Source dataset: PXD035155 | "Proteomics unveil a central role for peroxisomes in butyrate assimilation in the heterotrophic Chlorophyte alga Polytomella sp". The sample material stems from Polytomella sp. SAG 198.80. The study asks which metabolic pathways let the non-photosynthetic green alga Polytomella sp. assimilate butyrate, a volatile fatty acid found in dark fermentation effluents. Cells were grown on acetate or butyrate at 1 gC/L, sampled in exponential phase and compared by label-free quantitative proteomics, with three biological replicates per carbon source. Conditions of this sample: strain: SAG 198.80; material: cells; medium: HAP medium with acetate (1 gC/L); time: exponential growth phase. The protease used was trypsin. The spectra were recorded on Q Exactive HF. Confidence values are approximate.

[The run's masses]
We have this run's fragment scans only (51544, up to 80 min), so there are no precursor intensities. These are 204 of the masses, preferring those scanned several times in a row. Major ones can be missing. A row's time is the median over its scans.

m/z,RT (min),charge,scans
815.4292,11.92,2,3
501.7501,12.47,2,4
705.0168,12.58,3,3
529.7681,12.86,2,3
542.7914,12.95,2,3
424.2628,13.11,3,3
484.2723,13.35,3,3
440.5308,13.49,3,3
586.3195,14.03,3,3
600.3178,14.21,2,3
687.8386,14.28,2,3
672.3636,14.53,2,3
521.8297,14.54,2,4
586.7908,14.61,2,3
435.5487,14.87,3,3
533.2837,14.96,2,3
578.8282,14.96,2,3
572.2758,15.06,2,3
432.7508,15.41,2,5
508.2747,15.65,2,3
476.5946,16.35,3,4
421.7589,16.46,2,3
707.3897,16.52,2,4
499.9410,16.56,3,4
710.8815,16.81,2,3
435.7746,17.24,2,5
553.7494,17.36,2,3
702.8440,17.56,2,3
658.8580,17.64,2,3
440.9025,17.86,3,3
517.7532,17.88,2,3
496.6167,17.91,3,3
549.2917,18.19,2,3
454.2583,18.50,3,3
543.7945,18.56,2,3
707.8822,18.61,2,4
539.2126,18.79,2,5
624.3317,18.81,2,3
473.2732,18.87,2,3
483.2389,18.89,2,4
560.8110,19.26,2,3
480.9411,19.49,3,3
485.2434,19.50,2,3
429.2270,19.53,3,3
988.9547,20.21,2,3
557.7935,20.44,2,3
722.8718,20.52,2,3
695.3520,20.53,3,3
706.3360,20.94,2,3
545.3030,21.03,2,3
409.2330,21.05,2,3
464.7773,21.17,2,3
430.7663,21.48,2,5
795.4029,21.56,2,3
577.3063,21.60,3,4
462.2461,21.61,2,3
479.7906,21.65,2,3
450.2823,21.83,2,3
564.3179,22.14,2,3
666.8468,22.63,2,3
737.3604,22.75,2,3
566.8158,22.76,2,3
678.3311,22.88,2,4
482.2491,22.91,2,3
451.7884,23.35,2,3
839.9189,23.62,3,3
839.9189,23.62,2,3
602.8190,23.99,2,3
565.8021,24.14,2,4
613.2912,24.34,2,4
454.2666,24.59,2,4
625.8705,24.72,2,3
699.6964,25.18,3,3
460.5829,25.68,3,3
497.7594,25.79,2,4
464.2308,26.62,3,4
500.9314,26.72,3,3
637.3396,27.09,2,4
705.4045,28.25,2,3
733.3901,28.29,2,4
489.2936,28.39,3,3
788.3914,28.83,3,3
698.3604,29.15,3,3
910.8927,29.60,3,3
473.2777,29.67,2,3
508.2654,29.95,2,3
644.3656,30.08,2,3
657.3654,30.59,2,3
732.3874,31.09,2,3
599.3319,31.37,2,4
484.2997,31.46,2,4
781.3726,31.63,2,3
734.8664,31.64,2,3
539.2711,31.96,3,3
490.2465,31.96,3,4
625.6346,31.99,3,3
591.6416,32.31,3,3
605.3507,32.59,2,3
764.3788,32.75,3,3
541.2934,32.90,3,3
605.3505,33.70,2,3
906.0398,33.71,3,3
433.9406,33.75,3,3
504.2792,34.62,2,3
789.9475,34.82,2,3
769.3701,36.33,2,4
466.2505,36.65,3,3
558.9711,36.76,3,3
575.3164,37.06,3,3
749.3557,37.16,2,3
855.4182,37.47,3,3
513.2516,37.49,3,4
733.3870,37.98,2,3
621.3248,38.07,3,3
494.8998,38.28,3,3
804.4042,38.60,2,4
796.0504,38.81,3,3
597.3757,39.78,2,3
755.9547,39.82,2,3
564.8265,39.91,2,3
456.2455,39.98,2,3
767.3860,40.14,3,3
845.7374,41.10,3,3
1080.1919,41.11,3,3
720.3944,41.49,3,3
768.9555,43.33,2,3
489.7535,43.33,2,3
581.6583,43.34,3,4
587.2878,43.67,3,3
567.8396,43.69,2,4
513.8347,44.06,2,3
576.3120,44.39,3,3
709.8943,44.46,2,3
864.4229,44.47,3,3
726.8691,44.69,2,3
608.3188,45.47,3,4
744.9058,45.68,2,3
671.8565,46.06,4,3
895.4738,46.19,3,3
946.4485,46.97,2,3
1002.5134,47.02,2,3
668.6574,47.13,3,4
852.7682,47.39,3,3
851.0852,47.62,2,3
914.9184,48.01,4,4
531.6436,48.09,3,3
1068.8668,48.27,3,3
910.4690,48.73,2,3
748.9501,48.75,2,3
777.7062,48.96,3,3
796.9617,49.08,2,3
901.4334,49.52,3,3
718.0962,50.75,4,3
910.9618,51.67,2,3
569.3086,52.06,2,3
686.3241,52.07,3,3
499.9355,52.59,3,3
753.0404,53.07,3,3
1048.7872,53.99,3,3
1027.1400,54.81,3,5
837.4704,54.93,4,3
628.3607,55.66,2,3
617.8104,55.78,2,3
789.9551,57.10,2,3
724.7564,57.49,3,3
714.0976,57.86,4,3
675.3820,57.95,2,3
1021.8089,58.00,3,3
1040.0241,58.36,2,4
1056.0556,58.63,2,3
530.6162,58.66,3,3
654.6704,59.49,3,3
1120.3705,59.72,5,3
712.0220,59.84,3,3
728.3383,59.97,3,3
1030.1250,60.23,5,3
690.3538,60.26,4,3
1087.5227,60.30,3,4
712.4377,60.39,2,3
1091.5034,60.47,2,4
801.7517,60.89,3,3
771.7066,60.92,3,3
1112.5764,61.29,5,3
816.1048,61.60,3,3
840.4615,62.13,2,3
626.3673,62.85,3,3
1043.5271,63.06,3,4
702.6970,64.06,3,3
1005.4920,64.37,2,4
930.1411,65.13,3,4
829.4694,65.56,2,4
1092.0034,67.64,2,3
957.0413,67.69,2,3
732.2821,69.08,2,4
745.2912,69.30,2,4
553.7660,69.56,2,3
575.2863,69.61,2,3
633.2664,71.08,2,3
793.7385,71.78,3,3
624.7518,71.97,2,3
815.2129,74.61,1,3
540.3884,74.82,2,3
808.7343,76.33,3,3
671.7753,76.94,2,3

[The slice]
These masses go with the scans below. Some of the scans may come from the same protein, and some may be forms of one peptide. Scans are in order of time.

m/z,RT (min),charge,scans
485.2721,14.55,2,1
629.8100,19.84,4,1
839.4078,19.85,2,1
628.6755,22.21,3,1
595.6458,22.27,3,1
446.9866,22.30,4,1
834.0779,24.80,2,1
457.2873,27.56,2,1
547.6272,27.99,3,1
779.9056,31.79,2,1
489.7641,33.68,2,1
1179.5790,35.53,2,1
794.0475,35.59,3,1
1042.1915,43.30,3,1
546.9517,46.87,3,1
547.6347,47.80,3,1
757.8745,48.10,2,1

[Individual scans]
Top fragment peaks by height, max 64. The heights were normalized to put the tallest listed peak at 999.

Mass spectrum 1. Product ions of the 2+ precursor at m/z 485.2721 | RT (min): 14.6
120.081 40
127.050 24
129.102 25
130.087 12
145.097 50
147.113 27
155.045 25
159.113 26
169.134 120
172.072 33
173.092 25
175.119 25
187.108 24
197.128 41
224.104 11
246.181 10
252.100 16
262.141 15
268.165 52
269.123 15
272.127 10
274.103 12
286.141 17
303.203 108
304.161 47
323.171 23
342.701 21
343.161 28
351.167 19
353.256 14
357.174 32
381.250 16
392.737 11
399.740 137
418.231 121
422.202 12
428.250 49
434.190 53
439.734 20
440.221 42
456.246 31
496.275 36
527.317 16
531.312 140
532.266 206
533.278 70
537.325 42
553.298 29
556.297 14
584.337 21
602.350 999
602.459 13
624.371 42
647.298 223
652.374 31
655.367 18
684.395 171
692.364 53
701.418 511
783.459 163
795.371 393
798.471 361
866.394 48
Hits: {"GNPVAIDGVK": 0.99}
From: argininosuccinate synthase (PPAR00522_LOCUS6991, A0A7S0YDN8, Polytomella parva)
Assigned peaks:
129.10  y1-H2O
130.09  y1-NH3
147.11  y1
155.05  b2-NH3
169.13  int PV-CO
172.07  b2
197.13  int PV
246.18  y2
252.10  b3-NH3
268.17  int PVA
269.12  b3
286.14  int IDG
303.20  y3
342.70  y7-NH3 2+
351.17  b4-NH3
357.17  int AIDG
381.25  int PVAI
399.74  y8 2+
418.23  y4
422.20  b5-NH3
496.28  int PVAID
531.31  y5
553.30  int PVAIDG
584.34  y6-H2O
602.35  y6
684.40  y7-NH3
701.42  y7
798.47  y8

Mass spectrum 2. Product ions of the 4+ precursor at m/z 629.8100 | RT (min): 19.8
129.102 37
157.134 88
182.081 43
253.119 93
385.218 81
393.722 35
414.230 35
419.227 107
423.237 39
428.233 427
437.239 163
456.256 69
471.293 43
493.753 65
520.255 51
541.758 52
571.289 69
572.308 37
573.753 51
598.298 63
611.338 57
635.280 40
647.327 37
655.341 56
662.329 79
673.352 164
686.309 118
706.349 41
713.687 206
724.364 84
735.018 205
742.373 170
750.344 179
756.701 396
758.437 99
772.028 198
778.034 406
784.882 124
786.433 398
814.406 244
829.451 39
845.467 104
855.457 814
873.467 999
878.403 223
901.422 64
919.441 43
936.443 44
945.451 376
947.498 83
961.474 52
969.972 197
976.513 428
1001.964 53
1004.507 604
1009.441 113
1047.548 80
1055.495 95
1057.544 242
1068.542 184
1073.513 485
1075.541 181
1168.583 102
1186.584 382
Hits: {"AIESITLDREEIHMKDDM(+15.99)TPR": 0.90}
From: argininosuccinate synthase (PPAR00522_LOCUS6991, A0A7S0YDN8, Polytomella parva)
Assigned peaks:
157.13  a2
456.26  y4-CH4SO
520.26  y4
541.76  y9-CH4SO 2+
573.75  y9 2+
635.28  y5
686.31  y11-NH3 2+
735.02  y18 3+
778.03  y19 3+
814.41  y7-CH4SO
878.40  y7
969.97  y16-CH4SO 2+
1001.96  y16 2+
1009.44  y8

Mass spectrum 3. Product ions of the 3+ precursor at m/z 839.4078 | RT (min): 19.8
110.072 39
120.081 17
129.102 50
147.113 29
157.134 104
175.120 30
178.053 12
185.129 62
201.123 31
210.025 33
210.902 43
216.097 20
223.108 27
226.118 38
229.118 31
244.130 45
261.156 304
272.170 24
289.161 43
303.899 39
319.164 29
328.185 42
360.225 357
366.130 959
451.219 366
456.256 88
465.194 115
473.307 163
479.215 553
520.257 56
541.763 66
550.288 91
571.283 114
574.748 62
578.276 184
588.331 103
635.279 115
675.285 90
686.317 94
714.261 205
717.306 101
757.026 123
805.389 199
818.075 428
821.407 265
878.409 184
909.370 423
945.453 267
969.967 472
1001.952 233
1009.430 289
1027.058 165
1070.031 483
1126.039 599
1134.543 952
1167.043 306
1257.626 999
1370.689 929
The same neutral mass as scan 2, in a different charge state and at about the same time. Shared peaks include scan 2's y4, y5, y7, y8 and y16 2+.
Hits: {"AIESITLDREEIHMKDDM(+15.99)TPR": 0.90}
From: argininosuccinate synthase (PPAR00522_LOCUS6991, A0A7S0YDN8, Polytomella parva)
Assigned peaks:
110.07  H immonium
157.13  a2
175.12  y1
185.13  b2
272.17  y2
456.26  y4-CH4SO
520.26  y4
571.28  y5-CH4SO
635.28  y5
686.32  y11-NH3 2+
818.08  parent-CH4SO 3+
878.41  y7
969.97  y16-CH4SO 2+
1001.95  y16 2+
1009.43  y8
1257.63  b11

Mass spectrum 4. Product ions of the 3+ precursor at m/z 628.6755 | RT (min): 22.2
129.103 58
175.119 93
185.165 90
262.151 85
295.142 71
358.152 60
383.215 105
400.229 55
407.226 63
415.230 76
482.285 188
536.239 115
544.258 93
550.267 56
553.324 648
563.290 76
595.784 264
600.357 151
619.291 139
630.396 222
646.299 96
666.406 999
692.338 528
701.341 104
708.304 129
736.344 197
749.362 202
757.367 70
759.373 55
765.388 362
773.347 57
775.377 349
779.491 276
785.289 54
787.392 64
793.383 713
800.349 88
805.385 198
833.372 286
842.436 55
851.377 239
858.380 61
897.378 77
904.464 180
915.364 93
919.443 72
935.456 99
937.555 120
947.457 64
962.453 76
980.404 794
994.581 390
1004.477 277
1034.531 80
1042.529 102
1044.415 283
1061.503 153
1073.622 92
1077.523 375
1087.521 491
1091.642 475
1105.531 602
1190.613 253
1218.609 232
Hits: {"SRGVYETPGGTILAVAHR": 0.99}
From: argininosuccinate synthase (PPAR00522_LOCUS6991, A0A7S0YDN8, Polytomella parva)
Assigned peaks:
175.12  y1
383.22  y3
400.23  b4
482.29  y4
544.26  b11-H2O 2+
553.32  y5
563.29  b5
666.41  y6
692.34  b6
765.39  a7
775.38  b7-H2O
779.49  y7
793.38  b7
937.56  y9
947.46  b9
994.58  y10
1004.48  b10
1073.62  y11-H2O
1087.52  b11-H2O
1091.64  y11
1105.53  b11
1190.61  a12
1218.61  b12

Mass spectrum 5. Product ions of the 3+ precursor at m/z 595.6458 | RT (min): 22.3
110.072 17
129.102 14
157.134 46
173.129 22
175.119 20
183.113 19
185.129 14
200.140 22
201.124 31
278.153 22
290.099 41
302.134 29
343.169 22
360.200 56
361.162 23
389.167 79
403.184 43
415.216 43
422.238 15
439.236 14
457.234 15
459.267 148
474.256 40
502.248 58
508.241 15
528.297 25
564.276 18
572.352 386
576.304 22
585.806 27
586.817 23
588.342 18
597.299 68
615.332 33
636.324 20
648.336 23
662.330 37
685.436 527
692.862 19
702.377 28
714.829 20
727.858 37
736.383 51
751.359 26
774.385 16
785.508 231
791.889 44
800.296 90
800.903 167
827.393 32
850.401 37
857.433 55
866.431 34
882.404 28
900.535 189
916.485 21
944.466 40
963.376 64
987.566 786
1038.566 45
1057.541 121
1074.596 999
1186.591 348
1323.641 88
Hits: {"AIESITLDREEIHMK": 0.90}
From: argininosuccinate synthase (PPAR00522_LOCUS6991, A0A7S0YDN8, Polytomella parva)
Assigned peaks:
110.07  H immonium
129.10  y1-H2O
157.13  a2
185.13  b2
278.15  y2
415.22  y3
528.30  y4
585.81  y9 2+
615.33  b6
636.32  y10 2+
692.86  y11 2+
727.86  y12-NH3 2+
736.38  y12 2+
791.89  y13-H2O 2+
800.90  y13 2+

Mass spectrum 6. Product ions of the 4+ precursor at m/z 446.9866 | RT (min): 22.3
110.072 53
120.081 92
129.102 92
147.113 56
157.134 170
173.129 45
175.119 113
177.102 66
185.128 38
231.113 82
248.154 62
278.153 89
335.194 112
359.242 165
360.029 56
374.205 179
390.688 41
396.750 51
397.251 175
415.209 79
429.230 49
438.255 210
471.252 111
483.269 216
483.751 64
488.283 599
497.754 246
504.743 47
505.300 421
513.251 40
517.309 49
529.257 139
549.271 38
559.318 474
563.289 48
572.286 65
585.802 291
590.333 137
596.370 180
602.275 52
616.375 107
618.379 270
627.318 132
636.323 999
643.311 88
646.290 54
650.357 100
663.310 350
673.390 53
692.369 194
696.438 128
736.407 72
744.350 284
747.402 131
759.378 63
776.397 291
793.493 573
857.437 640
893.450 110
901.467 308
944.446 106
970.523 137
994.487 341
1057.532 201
The same neutral mass as scan 5, in a different charge state and at about the same time. Recurring here: scan 5's b2, y2, y3, y9 2+ and y10 2+.
Hits: {"AIESITLDREEIHMK": 0.99}
From: argininosuccinate synthase (PPAR00522_LOCUS6991, A0A7S0YDN8, Polytomella parva)
Assigned peaks:
110.07  H immonium
129.10  y1-H2O
147.11  y1
157.13  a2
185.13  b2
278.15  y2
415.21  y3
529.26  y8 2+
585.80  y9 2+
627.32  y10-H2O 2+
636.32  y10 2+
857.44  y14 2+
Probably mixed in: GFTKDNLAEALR, 3+, precursor 445.57. Ions: y1 175.12, y3 359.24, y4 488.28, y5 559.32, b6 663.31, b7 776.40, y8 901.47

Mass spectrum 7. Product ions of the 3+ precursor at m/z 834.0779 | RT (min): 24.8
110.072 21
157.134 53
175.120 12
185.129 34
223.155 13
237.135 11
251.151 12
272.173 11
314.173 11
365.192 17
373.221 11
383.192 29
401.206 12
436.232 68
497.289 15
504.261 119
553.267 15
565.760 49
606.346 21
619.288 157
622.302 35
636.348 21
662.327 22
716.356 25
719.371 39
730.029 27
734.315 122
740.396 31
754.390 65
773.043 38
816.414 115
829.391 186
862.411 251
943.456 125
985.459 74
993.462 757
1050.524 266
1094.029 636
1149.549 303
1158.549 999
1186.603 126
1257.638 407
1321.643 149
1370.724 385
Against scan 3, this peptide measures about 15.99 Da lighter. Recurring here: that scan's b2, b11, y1 and y2. Shifted by that mass: scan 3's y4 to 504.26, y5 to 619.29, y7 to 862.41, y8 to 993.46.
Hits: {"AIESITLDREEIHMKDDMTPR": 0.99}
From: argininosuccinate synthase (PPAR00522_LOCUS6991, A0A7S0YDN8, Polytomella parva)
Assigned peaks:
110.07  H immonium
157.13  a2
175.12  y1
185.13  b2
223.16  int IH-CO
251.15  int IH
272.17  y2
314.17  b3
373.22  y3
383.19  b4-H2O
401.21  b4
504.26  y4
565.76  y9 2+
619.29  y5
622.30  y10 2+
734.32  y6
754.39  b13 2+
829.39  y13 2+
862.41  y7
943.46  y15 2+
985.46  y16-NH3 2+
993.46  y8
1050.52  y17 2+
1094.03  y18 2+
1149.55  y19-H2O 2+
1158.55  y19 2+
1257.64  b11
1370.72  b12

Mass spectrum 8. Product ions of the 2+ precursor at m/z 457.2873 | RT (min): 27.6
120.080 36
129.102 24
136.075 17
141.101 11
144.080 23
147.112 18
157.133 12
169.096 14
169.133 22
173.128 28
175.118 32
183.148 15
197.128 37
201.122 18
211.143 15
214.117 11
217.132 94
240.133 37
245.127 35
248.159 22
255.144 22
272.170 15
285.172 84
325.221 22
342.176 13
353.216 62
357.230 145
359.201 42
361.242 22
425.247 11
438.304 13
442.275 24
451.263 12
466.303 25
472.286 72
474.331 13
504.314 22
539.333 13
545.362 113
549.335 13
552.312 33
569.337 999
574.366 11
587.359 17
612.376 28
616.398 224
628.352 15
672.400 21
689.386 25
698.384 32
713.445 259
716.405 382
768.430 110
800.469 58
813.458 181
Hits: {"LSPAALLTK": 0.99}
From: argininosuccinate synthase (PPAR00522_LOCUS6991, A0A7S0YDN8, Polytomella parva)
Assigned peaks:
129.10  y1-H2O
147.11  y1
173.13  a2
201.12  b2
240.13  int PAA
248.16  y2
353.22  int PAAL
357.23  y7 2+
361.24  y3
466.30  int PAALL
474.33  y4
545.36  y5
616.40  y6
713.45  y7
Probably mixed in: VPFPLSPR, 2+, precursor 456.77. Ions: y1 175.12, b2 197.13, y2 272.17, y3 359.20, y4 472.29, y5 569.34, y6 716.41, y7 813.46

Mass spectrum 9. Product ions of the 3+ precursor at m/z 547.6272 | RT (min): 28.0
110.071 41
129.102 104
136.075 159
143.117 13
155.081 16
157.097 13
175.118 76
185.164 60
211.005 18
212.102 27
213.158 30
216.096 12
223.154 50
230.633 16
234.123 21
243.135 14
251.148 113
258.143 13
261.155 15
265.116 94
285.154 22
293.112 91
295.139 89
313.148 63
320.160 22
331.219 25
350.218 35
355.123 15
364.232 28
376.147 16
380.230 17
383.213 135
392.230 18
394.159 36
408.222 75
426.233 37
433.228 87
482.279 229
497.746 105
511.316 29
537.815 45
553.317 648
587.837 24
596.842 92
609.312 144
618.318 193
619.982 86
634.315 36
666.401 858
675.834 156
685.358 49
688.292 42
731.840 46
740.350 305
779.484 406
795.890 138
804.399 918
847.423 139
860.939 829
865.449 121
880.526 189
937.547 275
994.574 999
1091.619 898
Against scan 4, the neutral mass is about 243.14 Da lighter. Recurring here: scan 4's y3, y4, y5, y6, y7, y9, y10 and y11.
Hits: {"GVYETPGGTILAVAHR": 0.99}
From: argininosuccinate synthase (PPAR00522_LOCUS6991, A0A7S0YDN8, Polytomella parva)
Assigned peaks:
110.07  H immonium
129.10  a2
136.08  Y immonium
155.08  int PG
157.10  b2
175.12  y1
212.10  int PGG
216.10  int GGT
265.12  int YE-CO
293.11  int YE
313.15  int TPGG
320.16  b3
376.15  int YET-H2O
383.21  y3
394.16  int YET
426.23  int PGGTI
482.28  y4
553.32  y5
587.84  y12-H2O 2+
596.84  y12 2+
666.40  y6
779.48  y7
880.53  y8
937.55  y9
994.57  y10
1091.62  y11

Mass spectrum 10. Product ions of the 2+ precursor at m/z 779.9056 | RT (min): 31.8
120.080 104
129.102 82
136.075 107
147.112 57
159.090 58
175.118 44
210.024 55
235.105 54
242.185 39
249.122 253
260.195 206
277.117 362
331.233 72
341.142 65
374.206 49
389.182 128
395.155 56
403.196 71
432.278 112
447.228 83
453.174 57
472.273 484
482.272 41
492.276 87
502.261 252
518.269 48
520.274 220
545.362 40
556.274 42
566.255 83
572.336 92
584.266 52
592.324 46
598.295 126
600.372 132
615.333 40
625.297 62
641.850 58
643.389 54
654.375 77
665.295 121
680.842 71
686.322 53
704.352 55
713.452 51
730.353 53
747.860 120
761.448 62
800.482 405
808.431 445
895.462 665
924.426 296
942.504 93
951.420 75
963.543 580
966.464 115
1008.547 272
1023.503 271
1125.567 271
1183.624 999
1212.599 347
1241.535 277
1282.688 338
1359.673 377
Hits: {"FEVGYYSLKPDIK": 0.99}
From: argininosuccinate synthase (PPAR00522_LOCUS6991, A0A7S0YDN8, Polytomella parva)
Assigned peaks:
120.08  F immonium
129.10  y1-H2O
136.08  Y immonium
147.11  y1
242.19  y2-H2O
249.12  a2
260.20  y2
277.12  b2
472.27  y4
482.27  y8 2+
492.28  int YSLK
592.32  y10 2+
600.37  y5
641.85  y11 2+
713.45  y6
800.48  y7
963.54  y8
1183.62  y10
1282.69  y11

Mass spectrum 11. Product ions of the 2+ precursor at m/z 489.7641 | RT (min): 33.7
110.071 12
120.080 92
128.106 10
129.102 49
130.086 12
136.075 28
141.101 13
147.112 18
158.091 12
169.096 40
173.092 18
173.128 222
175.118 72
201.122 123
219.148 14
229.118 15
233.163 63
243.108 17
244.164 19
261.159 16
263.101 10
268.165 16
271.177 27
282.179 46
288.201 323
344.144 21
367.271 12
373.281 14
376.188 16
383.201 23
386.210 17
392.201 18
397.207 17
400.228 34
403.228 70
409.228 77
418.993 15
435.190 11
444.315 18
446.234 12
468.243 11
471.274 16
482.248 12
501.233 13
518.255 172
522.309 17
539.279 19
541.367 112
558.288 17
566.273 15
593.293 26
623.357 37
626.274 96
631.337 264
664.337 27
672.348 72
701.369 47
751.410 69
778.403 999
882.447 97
Hits: {"SIFIDDLR": 0.99}
From: argininosuccinate synthase (PPAR00522_LOCUS6991, A0A7S0YDN8, Polytomella parva)
Assigned peaks:
120.08  F immonium
158.09  y1-NH3
173.13  a2
175.12  y1
201.12  b2
229.12  int ID
233.16  int IF-CO
261.16  int IF
271.18  y2-NH3
288.20  y2
344.14  int IDD
403.23  y3
501.23  y4-NH3
518.26  y4
558.29  b5-H2O
631.34  y5
778.40  y6

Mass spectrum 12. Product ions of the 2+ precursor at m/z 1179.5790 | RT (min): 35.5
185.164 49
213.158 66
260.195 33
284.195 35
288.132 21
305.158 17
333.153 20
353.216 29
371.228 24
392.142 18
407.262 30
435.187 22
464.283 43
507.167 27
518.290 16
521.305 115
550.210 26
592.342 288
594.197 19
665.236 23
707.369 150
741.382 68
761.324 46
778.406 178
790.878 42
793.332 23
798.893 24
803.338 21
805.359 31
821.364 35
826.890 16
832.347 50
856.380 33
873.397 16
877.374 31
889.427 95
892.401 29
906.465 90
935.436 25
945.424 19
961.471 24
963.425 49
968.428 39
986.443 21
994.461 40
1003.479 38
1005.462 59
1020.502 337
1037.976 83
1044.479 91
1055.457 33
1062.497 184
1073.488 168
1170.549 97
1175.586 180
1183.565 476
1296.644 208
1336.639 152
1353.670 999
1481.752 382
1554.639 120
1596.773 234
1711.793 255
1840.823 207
Hits: {"VIASFEDDKGLYNQADAGGFIK": 0.99}
From: argininosuccinate synthase (PPAR00522_LOCUS6991, A0A7S0YDN8, Polytomella parva)
Assigned peaks:
185.16  a2
213.16  b2
260.20  y2
284.20  b3
333.15  int AGGF
353.22  b4-H2O
371.23  b4
392.14  int FED
407.26  y3
435.19  int ASFE
464.28  y4
507.17  int FEDD
518.29  b5
521.31  y5
592.34  y6
707.37  y7
741.38  y14 2+
778.41  y8
790.88  b14 2+
798.89  y15 2+
877.37  b8
889.43  y9-NH3
906.47  y9
994.46  y18 2+
1003.48  y10-NH3
1005.46  b9
1020.50  y10
1037.98  y19 2+
1044.48  b10-H2O
1062.50  b10
1073.49  y20 2+
1170.55  parent-H2O 2+
1175.59  b11
1183.57  y11
1296.64  y12
1336.64  y13-NH3
1353.67  y13
1481.75  y14
1596.77  y15
1711.79  y16
1840.82  y17

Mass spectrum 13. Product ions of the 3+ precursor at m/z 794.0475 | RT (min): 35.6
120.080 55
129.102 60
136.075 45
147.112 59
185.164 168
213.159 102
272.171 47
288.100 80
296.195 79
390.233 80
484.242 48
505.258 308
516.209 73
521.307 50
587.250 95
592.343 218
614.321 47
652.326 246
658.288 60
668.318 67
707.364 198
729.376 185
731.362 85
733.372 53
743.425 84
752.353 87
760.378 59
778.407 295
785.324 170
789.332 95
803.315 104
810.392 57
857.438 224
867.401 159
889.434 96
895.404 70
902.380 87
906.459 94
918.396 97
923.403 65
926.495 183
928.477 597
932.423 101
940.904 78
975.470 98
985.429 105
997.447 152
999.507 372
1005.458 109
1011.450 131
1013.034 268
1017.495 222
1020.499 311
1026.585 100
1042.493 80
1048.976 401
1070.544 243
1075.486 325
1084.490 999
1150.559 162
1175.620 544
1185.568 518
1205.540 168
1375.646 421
Hits: unidentified

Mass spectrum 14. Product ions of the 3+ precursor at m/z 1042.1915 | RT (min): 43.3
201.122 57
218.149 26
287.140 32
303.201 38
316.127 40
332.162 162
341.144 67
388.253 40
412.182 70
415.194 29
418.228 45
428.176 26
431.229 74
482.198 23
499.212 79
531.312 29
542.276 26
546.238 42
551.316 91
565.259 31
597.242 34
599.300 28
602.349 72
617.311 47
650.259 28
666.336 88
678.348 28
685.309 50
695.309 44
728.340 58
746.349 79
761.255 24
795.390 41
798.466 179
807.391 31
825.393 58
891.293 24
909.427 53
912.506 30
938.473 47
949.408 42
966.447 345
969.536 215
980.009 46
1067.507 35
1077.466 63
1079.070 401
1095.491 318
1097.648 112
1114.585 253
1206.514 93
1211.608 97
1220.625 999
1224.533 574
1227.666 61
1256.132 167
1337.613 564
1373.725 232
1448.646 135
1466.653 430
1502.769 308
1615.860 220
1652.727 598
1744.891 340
Compared with scan 1, this peptide measures about 2155.02 Da heavier. Shared peaks include that scan's y3, y4, y5, y6 and y8.
Hits: {"SVSPENAPDAPTTIEIEFEKGNPVAIDGVK": 0.99}
From: argininosuccinate synthase (PPAR00522_LOCUS6991, A0A7S0YDN8, Polytomella parva)
Assigned peaks:
303.20  y3
341.14  int PEN
412.18  int PENA
418.23  y4
428.18  int SPEN
531.31  y5
542.28  int PTTIE
597.24  b6-NH3
602.35  y6
685.31  b7
798.47  y8
912.51  y9
969.54  y10
980.01  y18 2+
1079.07  y20 2+
1114.59  y21 2+
1211.61  y23-H2O 2+
1220.63  y23 2+
1256.13  y24 2+
1373.73  y13
1502.77  y14
1615.86  y15
1744.89  y16
Probably mixed in: SIMVWEIEEGNEDYAVAK, 2+, precursor 1041.98. Ions: b2 201.12, y2 218.15, b3 332.16, y4 388.25, b4 431.23, y5 551.32, b5 617.31, b6 746.35, y8 909.43, y9 966.45, y10 1095.49, y11 1224.53, y12 1337.61, y13 1466.65, y14 1652.73

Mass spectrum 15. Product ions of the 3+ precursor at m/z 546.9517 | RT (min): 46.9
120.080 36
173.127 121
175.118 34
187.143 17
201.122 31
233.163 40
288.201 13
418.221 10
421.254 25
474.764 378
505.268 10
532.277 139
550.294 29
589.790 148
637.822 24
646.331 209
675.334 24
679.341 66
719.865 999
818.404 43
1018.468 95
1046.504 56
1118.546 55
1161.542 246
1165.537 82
Hits: {"SIFIDDLREEFVR": 0.99}
From: argininosuccinate synthase (PPAR00522_LOCUS6991, A0A7S0YDN8, Polytomella parva)
Assigned peaks:
120.08  F immonium
173.13  a2
175.12  y1
201.12  b2
418.22  y6 2+
421.25  y3
474.76  y7 2+
532.28  y8 2+
550.29  y4
589.79  y9 2+
637.82  y10-NH3 2+
646.33  y10 2+
679.34  y5
719.87  y11 2+
818.40  y6-NH3
1161.54  y9-NH3

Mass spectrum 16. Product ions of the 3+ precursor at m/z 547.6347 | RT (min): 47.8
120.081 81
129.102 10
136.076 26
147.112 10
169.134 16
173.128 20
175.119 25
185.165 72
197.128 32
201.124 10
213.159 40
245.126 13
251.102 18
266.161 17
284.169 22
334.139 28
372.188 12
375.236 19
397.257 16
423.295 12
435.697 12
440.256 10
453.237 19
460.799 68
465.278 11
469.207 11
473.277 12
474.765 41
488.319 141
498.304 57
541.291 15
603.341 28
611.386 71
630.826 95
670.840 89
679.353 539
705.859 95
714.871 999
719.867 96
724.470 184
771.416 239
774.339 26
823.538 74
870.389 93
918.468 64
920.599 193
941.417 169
Hits: {"VIAPWREWDLLSR": 0.99}
From: argininosuccinate synthase (PPAR00522_LOCUS6991, A0A7S0YDN8, Polytomella parva)
Assigned peaks:
173.13  int LS-CO
175.12  y1
185.17  a2
201.12  int LS
213.16  b2
245.13  y2-NH3
375.24  y3
453.24  y10 3+
488.32  y4
603.34  y5
630.83  y9 2+
670.84  y10-NH3 2+
679.35  y10 2+
705.86  y11-H2O 2+
714.87  y11 2+
771.42  y12 2+
870.39  int PWREWD
918.47  y7

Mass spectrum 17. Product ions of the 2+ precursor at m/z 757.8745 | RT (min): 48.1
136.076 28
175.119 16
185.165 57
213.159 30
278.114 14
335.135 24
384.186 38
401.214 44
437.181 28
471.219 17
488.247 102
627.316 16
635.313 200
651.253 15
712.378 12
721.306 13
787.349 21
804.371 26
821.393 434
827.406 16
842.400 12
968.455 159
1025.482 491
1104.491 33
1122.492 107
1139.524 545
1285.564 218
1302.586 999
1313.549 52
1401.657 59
Hits: {"LVYNGFWFSPER": 0.99}
From: argininosuccinate synthase (PPAR00522_LOCUS6991, A0A7S0YDN8, Polytomella parva)
Assigned peaks:
136.08  Y immonium
175.12  y1
185.17  a2
213.16  b2
278.11  int YN
335.14  int YNG
384.19  y3-NH3
401.21  y3
471.22  y4-NH3
488.25  y4
635.31  y5
804.37  y6-NH3
821.39  y6
968.46  y7
1025.48  y8
1122.49  y9-NH3
1139.52  y9
1285.56  y10-NH3
1302.59  y10
1401.66  y11

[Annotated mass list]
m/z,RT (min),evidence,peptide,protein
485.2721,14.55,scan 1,GNPVAIDGVK,argininosuccinate synthase (A0A7S0YDN8)
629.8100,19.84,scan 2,AIESITLDREEIHMKDDM(+15.99)TPR,argininosuccinate synthase (A0A7S0YDN8)
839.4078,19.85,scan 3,AIESITLDREEIHMKDDM(+15.99)TPR,argininosuccinate synthase (A0A7S0YDN8)
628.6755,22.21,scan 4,SRGVYETPGGTILAVAHR,argininosuccinate synthase (A0A7S0YDN8)
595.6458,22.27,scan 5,AIESITLDREEIHMK,argininosuccinate synthase (A0A7S0YDN8)
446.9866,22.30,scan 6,AIESITLDREEIHMK,argininosuccinate synthase (A0A7S0YDN8)
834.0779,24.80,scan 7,AIESITLDREEIHMKDDMTPR,argininosuccinate synthase (A0A7S0YDN8)
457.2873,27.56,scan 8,LSPAALLTK,argininosuccinate synthase (A0A7S0YDN8)
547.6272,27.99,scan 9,GVYETPGGTILAVAHR,argininosuccinate synthase (A0A7S0YDN8)
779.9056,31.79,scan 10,FEVGYYSLKPDIK,argininosuccinate synthase (A0A7S0YDN8)
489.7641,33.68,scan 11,SIFIDDLR,argininosuccinate synthase (A0A7S0YDN8)
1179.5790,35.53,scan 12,VIASFEDDKGLYNQADAGGFIK,argininosuccinate synthase (A0A7S0YDN8)
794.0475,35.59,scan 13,unlabelled,-
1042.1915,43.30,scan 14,SVSPENAPDAPTTIEIEFEKGNPVAIDGVK,argininosuccinate synthase (A0A7S0YDN8)
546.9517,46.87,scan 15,SIFIDDLREEFVR,argininosuccinate synthase (A0A7S0YDN8)
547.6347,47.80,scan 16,VIAPWREWDLLSR,argininosuccinate synthase (A0A7S0YDN8)
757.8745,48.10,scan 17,LVYNGFWFSPER,argininosuccinate synthase (A0A7S0YDN8)

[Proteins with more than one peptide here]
- Scans 1, 2, 3, 4, 5, 6, 7, 8, 9, 10, 11, 12, 14, 15, 16 and 17: 13 peptides of argininosuccinate synthase (PPAR00522_LOCUS6991, A0A7S0YDN8, Polytomella parva). These scans cover residues 99-111, 169-194, 249-287, 312-350, 354-365 and 407-428 of its 445 residues.